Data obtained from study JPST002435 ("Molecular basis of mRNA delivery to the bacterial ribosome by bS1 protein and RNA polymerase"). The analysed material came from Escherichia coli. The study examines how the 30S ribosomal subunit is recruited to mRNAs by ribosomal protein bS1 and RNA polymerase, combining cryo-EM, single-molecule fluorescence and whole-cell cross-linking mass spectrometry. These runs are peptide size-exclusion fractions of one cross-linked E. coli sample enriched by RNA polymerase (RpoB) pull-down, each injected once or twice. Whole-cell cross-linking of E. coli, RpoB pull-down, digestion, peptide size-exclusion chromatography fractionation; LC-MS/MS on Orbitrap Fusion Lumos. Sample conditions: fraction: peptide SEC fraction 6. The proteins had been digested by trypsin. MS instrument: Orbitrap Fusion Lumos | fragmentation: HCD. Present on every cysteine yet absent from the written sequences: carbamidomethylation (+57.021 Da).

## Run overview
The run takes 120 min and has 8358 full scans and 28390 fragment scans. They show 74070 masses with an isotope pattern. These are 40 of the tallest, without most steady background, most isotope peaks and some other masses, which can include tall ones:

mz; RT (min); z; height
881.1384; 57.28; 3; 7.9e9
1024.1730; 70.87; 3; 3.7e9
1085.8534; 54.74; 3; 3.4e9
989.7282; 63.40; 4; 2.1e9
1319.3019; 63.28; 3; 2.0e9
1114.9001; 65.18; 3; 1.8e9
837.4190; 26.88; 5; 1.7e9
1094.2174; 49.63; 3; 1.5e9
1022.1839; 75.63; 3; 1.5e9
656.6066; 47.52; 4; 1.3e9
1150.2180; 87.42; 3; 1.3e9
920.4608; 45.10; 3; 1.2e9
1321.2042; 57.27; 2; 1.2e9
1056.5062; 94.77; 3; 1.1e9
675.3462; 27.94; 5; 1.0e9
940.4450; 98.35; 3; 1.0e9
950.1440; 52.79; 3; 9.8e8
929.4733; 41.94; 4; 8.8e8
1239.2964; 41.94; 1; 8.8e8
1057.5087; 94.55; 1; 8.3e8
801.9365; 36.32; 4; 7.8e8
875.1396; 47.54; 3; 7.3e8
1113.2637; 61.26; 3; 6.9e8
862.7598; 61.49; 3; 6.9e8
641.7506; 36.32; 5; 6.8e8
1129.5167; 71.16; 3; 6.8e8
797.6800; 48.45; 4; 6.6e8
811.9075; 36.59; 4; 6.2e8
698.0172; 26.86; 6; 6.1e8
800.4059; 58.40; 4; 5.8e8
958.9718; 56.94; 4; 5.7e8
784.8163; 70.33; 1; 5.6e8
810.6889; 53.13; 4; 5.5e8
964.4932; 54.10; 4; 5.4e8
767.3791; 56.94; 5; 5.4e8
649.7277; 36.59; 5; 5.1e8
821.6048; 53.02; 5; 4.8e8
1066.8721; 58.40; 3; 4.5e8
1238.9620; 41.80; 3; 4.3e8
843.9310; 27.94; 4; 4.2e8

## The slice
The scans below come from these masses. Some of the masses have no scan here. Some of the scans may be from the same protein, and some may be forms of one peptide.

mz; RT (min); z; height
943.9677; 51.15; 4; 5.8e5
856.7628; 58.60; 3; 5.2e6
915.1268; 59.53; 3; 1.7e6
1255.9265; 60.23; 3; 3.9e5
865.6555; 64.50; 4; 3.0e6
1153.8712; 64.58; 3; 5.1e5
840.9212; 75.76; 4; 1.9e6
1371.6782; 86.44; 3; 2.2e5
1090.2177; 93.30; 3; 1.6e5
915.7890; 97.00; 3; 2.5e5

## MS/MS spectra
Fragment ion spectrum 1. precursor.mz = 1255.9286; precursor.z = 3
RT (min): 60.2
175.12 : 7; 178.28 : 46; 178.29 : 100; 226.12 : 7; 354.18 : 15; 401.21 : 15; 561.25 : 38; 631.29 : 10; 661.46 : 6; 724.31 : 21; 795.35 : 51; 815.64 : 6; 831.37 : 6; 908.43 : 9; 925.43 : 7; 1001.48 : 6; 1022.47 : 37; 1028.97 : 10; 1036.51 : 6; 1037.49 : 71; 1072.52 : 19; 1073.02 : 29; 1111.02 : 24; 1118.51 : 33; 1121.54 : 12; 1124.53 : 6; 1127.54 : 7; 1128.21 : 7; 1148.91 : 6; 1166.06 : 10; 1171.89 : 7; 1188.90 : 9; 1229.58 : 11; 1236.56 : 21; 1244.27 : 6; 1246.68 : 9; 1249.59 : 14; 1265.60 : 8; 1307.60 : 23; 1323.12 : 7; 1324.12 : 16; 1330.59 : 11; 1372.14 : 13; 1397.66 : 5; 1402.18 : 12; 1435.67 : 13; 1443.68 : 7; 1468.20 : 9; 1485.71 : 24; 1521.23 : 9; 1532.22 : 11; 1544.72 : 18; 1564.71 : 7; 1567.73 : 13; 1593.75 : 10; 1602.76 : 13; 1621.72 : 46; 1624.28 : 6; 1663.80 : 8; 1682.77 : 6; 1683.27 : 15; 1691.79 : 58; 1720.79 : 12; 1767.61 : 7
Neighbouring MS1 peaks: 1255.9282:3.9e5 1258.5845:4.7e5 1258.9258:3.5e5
Peak labels: {"y1": 175.12, "PQ internal": 226.12, "PQQ internal": 354.18, "y3": 401.21, "y4": 561.25, "b5": 631.29, "y5": 724.31, "y6": 795.35, "b7": 831.37, "y7": 908.43, "y8": 1022.47, "y18-NH3 2+": 1028.97, "y18 2+": 1037.49, "b18 2+": 1072.52, "b18 2+ isotope": 1073.02, "y19 2+": 1111.02, "b9": 1118.51, "y9": 1121.54, "b21 2+": 1229.58, "y10": 1236.56, "precursor-H2O 3+": 1249.59, "y11": 1307.60, "y23 2+": 1324.12, "b11": 1330.59, "b24 2+": 1372.14, "y24 2+": 1402.18, "y12": 1435.67, "b12": 1443.68, "b26 2+": 1485.71, "b27 2+": 1521.23, "y26 2+": 1532.22, "b13": 1544.72, "y13": 1564.71, "y27 2+": 1567.73, "b28-H2O 2+": 1593.75, "b28 2+": 1602.76, "y14": 1621.72, "y28 2+": 1624.28, "a14": 1663.80, "b29 2+": 1682.77, "b29 2+ isotope": 1683.27, "b14": 1691.79, "y15": 1720.79}
Proposed sequence: MAEWLAEMRPDLTFPQQVGEQADVNIAYCPER isolated at M+1
Confidence in the match: 99%

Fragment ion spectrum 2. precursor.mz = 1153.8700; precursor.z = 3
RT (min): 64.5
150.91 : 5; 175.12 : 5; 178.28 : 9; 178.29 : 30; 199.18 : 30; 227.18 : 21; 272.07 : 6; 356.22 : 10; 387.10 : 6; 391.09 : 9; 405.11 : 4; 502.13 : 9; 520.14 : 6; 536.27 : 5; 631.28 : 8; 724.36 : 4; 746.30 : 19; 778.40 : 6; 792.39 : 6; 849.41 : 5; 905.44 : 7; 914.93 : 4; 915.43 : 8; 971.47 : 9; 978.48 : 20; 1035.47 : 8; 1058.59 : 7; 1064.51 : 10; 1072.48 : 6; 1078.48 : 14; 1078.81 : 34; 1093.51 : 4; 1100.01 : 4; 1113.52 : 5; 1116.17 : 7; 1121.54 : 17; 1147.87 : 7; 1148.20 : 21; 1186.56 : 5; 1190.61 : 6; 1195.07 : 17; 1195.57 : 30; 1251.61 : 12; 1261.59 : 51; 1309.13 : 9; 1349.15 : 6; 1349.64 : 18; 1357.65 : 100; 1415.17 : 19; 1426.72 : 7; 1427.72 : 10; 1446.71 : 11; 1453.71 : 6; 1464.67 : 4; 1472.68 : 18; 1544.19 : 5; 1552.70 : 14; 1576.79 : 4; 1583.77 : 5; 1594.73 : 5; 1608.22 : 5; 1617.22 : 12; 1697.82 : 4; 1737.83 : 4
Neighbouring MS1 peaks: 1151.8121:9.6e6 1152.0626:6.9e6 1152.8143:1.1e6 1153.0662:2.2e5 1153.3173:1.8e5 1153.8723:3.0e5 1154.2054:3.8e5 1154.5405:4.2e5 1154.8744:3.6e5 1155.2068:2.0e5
Peak labels: {"y1": 175.12, "a2": 199.18, "b2": 227.18, "b3": 356.22, "ECD-H2O internal": 387.10, "CDD internal": 391.09, "ECD internal": 405.11, "ECDD internal": 520.14, "y4": 536.27, "b5": 631.28, "b6": 746.30, "y6": 778.40, "y14 2+": 792.39, "y15 2+": 849.41, "y16 2+": 914.93, "y16 2+ isotope": 915.43, "y17 2+": 971.47, "y8": 978.48, "y26 3+": 1035.47, "y18 2+": 1064.51, "y27 3+": 1078.48, "y27 3+ isotope": 1078.81, "y9": 1093.51, "b18 2+": 1100.01, "y28 3+": 1116.17, "y19 2+": 1121.54, "precursor-H2O 3+": 1147.87, "precursor-NH3 3+": 1148.20, "y20-NH3 2+": 1186.56, "y20 2+": 1195.07, "y20 2+ isotope": 1195.57, "y21 2+": 1251.61, "y11": 1261.59, "y22 2+": 1309.13, "y23-NH3 2+": 1349.15, "y23 2+": 1357.65, "y24 2+": 1415.17, "y13": 1446.71, "y25 2+": 1472.68, "y26-NH3 2+": 1544.19, "y26 2+": 1552.70, "y14": 1583.77, "y27-H2O 2+": 1608.22, "y27 2+": 1617.22, "y15": 1697.82}
Proposed sequence: LLECDDPDLFNWLMNHGKPADAELEMMVR
Confidence in the match: 99%

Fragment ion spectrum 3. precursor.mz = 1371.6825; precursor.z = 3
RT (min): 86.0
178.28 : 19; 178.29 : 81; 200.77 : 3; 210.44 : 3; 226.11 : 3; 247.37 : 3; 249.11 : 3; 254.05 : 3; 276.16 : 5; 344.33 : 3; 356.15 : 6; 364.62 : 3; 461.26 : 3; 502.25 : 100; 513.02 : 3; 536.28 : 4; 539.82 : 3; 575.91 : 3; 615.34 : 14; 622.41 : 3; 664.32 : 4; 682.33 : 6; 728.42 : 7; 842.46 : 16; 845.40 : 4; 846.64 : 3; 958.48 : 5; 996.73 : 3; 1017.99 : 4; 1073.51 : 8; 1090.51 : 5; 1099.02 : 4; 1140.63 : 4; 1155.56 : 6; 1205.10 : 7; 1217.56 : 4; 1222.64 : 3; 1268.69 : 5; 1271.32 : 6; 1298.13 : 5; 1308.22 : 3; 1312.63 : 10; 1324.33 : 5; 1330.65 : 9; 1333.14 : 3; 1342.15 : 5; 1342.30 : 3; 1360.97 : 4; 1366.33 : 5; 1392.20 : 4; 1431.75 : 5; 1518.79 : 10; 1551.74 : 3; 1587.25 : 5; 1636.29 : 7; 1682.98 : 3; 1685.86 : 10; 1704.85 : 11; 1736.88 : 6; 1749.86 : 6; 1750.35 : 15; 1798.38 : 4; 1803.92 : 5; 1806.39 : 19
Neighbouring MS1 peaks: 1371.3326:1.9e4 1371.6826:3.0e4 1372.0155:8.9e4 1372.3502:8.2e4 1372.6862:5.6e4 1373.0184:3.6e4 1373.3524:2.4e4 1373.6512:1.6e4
Peak labels: {"y2": 276.16, "PEE internal": 356.15, "y4": 502.25, "y5": 615.34, "b6-H2O": 664.32, "b6": 682.33, "y6": 728.42, "y7": 842.46, "b7": 845.40, "b8": 958.48, "b9": 1073.51, "b19-NH3 2+": 1090.51, "b19 2+": 1099.02, "y10": 1140.63, "b20 2+": 1155.56, "b21 2+": 1205.10, "b11": 1217.56, "y11": 1268.69, "b23 2+": 1298.13, "b12-H2O": 1312.63, "b12": 1330.65, "b24-NH3 2+": 1333.14, "y24 2+": 1392.20, "y12": 1431.75, "y13": 1518.79, "b29 2+": 1636.29, "y15": 1704.85, "b31 2+": 1749.86, "b31 2+ isotope": 1750.35, "y16": 1803.92, "b32 2+": 1806.39}
Proposed sequence: AHWSTVYLDGSLPDSQIYYLVDASYQQAVNLLPEEK
Confidence in the match: 99%

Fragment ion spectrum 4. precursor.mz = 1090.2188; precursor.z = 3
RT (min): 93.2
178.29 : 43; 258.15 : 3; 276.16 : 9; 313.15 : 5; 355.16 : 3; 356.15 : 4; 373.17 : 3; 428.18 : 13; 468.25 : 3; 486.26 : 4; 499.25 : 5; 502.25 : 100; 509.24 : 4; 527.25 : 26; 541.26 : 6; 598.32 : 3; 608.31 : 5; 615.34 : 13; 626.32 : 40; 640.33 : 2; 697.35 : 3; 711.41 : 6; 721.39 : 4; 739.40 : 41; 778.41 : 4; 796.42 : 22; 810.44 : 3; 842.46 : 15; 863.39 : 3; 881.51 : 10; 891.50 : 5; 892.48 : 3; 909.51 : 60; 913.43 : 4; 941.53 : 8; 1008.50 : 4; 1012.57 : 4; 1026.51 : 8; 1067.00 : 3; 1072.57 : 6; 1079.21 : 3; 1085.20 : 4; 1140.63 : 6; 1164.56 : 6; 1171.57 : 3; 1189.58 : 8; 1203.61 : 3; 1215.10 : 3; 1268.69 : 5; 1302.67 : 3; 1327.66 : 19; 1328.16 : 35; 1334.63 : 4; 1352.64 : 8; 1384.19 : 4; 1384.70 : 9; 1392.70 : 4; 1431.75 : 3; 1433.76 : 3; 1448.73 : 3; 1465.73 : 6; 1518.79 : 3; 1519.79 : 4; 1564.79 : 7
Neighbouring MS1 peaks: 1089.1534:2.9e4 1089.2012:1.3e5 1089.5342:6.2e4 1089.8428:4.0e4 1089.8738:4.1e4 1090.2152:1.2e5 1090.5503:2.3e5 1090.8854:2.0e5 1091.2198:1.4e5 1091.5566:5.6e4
Relative to scan 3, this peptide measures about 844.39 Da lighter. Shared peaks include scan 3's y2, y4, y5, y7, y10, y11, y12 and y13. Shifted by that mass: scan 3's b11 to 373.17 (b4 here), b12 to 486.26 (b5 here).
Peak labels: {"a3": 258.15, "y2": 276.16, "b4-H2O": 355.16, "PEE internal": 356.15, "b4": 373.17, "PDSQ internal": 428.18, "b5-H2O": 468.25, "b5": 486.26, "y4": 502.25, "PDSQI internal": 541.26, "y5": 615.34, "y7": 842.46, "b9": 913.43, "y8": 941.53, "b10-H2O": 1008.50, "y9": 1012.57, "b10": 1026.51, "y10": 1140.63, "b11-H2O": 1171.57, "b11": 1189.58, "y11": 1268.69, "b12-H2O": 1334.63, "b12": 1352.64, "y12": 1431.75, "y25 2+": 1448.73, "b13": 1465.73, "y13": 1518.79, "y13 isotope": 1519.79, "b14": 1564.79}
Proposed sequence: LDGSLPDSQIYYLVDASYQQAVNLLPEEK
Confidence in the match: 99%

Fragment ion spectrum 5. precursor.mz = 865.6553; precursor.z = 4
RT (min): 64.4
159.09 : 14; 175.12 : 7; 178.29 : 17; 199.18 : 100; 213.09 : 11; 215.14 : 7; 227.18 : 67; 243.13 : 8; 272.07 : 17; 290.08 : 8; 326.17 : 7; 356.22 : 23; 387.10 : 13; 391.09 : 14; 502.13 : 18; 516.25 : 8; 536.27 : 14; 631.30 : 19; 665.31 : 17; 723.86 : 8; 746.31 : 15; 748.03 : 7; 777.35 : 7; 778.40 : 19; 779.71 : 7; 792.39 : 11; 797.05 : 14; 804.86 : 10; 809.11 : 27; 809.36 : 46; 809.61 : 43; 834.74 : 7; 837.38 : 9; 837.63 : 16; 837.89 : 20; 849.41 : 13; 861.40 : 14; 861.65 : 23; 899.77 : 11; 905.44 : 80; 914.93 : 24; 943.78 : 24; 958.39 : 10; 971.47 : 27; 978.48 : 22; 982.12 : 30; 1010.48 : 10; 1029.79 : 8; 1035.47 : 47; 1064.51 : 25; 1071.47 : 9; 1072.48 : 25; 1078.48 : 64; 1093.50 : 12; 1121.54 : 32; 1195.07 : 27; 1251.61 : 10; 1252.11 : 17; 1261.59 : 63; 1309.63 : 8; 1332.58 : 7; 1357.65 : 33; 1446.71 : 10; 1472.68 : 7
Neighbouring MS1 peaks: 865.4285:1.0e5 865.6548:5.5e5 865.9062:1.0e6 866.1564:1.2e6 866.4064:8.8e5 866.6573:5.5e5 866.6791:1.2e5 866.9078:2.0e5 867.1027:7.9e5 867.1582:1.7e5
The same neutral mass as scan 2, at another charge and at about the same time. Shared peaks include that scan's y18 2+, y19 2+, y20 2+, y21 2+, y23 2+, y25 2+, y26 3+ and y27 3+.
Peak labels: {"imm. W": 159.09, "y1": 175.12, "a2": 199.18, "DP internal": 213.09, "LE-CO internal": 215.14, "b2": 227.18, "LE internal": 243.13, "EC-H2O internal": 272.07, "EC internal": 290.08, "PDL internal": 326.17, "b3": 356.22, "CDD internal": 391.09, "b4": 516.25, "y4": 536.27, "y11 2+": 631.30, "y5": 665.31, "y13 2+": 723.86, "b6": 746.31, "y19 3+": 748.03, "y6": 778.40, "y14 2+": 792.39, "y20 3+": 797.05, "y27 4+": 809.11, "y27 4+ isotope": 809.36, "y27 4+ 2nd isotope": 809.61, "y21 3+": 834.74, "y28 4+": 837.38, "y28 4+ isotope": 837.63, "y28 4+ 2nd isotope": 837.89, "y15 2+": 849.41, "precursor-NH3 4+": 861.40, "precursor-NH3 4+ isotope": 861.65, "y23 3+": 905.44, "y16 2+": 914.93, "y24 3+": 943.78, "b8": 958.39, "y17 2+": 971.47, "y8": 978.48, "y25 3+": 982.12, "y26 3+": 1035.47, "y18 2+": 1064.51, "b9": 1071.47, "y27 3+": 1078.48, "y9": 1093.50, "y19 2+": 1121.54, "y20 2+": 1195.07, "y21 2+": 1251.61, "y21 2+ isotope": 1252.11, "y11": 1261.59, "b11": 1332.58, "y23 2+": 1357.65, "y13": 1446.71, "y25 2+": 1472.68}
Proposed sequence: LLECDDPDLFNWLMNHGKPADAELEMMVR
Confidence in the match: 99%

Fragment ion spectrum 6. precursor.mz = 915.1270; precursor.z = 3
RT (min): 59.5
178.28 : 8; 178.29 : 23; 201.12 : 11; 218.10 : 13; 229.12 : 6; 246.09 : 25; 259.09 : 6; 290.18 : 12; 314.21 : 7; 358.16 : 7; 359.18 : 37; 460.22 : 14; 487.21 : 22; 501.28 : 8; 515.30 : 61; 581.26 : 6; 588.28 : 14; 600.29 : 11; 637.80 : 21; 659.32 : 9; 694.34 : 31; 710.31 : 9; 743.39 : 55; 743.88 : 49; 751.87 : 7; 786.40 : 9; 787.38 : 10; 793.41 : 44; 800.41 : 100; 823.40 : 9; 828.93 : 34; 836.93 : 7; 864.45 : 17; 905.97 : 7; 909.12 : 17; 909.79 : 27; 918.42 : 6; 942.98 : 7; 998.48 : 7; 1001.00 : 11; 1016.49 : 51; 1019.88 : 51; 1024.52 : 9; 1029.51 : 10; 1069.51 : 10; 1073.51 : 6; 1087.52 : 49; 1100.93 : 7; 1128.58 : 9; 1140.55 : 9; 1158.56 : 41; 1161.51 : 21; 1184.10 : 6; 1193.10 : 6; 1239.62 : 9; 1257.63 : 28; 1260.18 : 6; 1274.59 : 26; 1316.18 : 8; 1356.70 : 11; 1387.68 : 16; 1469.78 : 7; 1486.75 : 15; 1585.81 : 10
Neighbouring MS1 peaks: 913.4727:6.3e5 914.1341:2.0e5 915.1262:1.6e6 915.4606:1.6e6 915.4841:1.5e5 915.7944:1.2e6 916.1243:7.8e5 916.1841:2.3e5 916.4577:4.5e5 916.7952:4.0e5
Peak labels: {"a2": 218.10, "b2": 246.09, "y2": 290.18, "b3": 359.18, "b4": 460.22, "y4": 515.30, "b6": 588.28, "b7": 659.32, "y6": 743.39, "b8": 787.38, "y7": 800.41, "precursor-H2O 3+": 909.12, "b9": 918.42, "y9-H2O": 998.48, "y9": 1016.49, "y10-H2O": 1069.51, "y10": 1087.52, "y11-H2O": 1140.55, "y11": 1158.56, "b12": 1161.51, "y24-H2O 2+": 1184.10, "y24 2+": 1193.10, "y12-H2O": 1239.62, "y12": 1257.63, "b13": 1274.59, "y13": 1356.70, "b14": 1387.68, "y14": 1469.78, "b15": 1486.75, "b16": 1585.81}
Proposed sequence: NMITGAAQMDGAILVVAATDGPMPQTR(+14.02)
Confidence in the match: 85%

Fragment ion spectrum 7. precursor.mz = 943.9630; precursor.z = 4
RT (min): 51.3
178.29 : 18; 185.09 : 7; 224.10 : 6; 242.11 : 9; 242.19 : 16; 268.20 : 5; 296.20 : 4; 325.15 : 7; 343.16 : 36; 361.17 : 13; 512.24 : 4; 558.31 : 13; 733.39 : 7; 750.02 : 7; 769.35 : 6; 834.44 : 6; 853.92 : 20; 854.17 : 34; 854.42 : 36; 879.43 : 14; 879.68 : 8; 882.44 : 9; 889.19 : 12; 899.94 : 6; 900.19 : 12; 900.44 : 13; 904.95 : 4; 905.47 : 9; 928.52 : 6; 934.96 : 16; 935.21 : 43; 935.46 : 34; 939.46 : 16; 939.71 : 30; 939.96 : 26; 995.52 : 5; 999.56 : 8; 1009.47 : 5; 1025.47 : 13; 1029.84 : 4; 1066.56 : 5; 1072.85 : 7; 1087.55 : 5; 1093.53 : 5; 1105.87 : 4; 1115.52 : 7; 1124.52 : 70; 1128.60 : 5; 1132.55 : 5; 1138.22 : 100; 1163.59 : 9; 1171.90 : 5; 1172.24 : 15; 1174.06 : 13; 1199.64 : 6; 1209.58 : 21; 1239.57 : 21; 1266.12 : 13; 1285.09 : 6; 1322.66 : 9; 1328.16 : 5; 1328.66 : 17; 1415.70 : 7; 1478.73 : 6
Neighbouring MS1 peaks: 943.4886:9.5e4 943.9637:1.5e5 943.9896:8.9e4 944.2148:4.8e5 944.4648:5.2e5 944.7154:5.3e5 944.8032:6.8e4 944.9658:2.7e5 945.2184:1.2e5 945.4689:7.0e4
Peak labels: {"b3-H2O": 242.11, "b4-H2O": 343.16, "b4": 361.17, "PVEAD internal": 512.24, "y20 3+": 750.02, "precursor-H2O 4+": 939.46, "precursor-NH3 4+": 939.71, "precursor-NH3 4+ isotope": 939.96, "y9-H2O": 1009.47, "y18 2+": 1025.47, "y28 3+": 1029.84, "y29 3+": 1072.85, "y30 3+": 1105.87, "y20-H2O 2+": 1115.52, "y20 2+": 1124.52, "y31 3+": 1138.22, "y32 3+": 1171.90, "y32 3+ isotope": 1172.24, "y21 2+": 1174.06, "y22 2+": 1209.58, "y11": 1239.57, "y23 2+": 1266.12, "y24 2+": 1322.66, "y25 2+": 1415.70}
Proposed sequence: ASTTPVEADAWLIAVPTPFKGDHEPDMTYVESAAR
Confidence in the match: 90%

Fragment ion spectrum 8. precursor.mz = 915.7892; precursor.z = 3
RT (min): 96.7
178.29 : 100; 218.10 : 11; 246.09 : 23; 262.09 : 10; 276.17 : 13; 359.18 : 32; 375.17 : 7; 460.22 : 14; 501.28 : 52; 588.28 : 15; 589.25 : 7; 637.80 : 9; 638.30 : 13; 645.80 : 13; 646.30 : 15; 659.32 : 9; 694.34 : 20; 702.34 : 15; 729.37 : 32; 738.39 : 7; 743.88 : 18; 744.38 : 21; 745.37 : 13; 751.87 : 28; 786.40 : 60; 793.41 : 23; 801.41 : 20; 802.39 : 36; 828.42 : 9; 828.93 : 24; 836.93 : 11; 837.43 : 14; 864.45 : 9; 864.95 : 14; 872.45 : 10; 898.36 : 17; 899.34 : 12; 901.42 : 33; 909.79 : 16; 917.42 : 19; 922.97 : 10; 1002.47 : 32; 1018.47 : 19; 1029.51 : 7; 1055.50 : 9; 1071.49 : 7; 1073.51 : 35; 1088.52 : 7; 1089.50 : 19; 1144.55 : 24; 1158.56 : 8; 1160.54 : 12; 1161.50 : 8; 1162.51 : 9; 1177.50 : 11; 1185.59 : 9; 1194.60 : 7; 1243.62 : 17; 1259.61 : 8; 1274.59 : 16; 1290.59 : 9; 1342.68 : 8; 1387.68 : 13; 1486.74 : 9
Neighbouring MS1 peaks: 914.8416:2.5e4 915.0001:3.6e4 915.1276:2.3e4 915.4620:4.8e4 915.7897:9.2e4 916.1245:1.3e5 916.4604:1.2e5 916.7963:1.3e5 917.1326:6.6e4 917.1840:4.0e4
Relative to scan 6, the neutral mass is about 1.99 Da heavier. The peaks in common include scan 6's b2, b3, b4, b6 and b7.
Peak labels: {"a2": 218.10, "b2": 246.09, "y2": 276.17, "b3": 359.18, "b4": 460.22, "y4": 501.28, "b6": 588.28, "b7": 659.32, "y6": 729.37, "y7": 786.40, "y8": 901.42, "precursor-H2O 3+": 909.79, "y9": 1002.47, "y10-H2O": 1055.50, "y10": 1073.51, "y11": 1144.55, "b12": 1177.50, "y24-NH3 2+": 1185.59, "y12": 1243.62, "b13": 1290.59, "y13": 1342.68}
Proposed sequence: NMITGAAQM(+15.99)DGAILVVAATDGPMPQTR
Confidence in the match: 95%

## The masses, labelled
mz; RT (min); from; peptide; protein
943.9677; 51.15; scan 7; ASTTPVEADAWLIAVPTPFKGDHEPDMTYVESAAR; wecC
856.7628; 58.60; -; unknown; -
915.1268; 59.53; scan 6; NMITGAAQMDGAILVVAATDGPMPQTR(+14.02); tufA
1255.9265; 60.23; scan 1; MAEWLAEMRPDLTFPQQVGEQADVNIAYCPER isolated at M+1; wecC
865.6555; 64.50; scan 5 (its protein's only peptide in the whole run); LLECDDPDLFNWLMNHGKPADAELEMMVR; sdhE (rests on one peptide)
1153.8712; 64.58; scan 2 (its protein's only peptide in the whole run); LLECDDPDLFNWLMNHGKPADAELEMMVR; sdhE (rests on one peptide)
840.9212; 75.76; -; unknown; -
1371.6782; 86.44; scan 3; AHWSTVYLDGSLPDSQIYYLVDASYQQAVNLLPEEK; yjbR
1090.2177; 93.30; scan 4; LDGSLPDSQIYYLVDASYQQAVNLLPEEK; yjbR
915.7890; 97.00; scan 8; NMITGAAQM(+15.99)DGAILVVAATDGPMPQTR; tufA

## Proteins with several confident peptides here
- Scans 1 and 7: 2 peptides of UDP-N-acetyl-D-mannosamine dehydrogenase (wecC, P67066). These scans cover residues 69-103 and 129-160 of its 420 residues.
- Scans 3 and 4: 2 peptides of Uncharacterized protein YjbR (yjbR, P0AF51). These scans cover residues 76-111 of its 118 residues.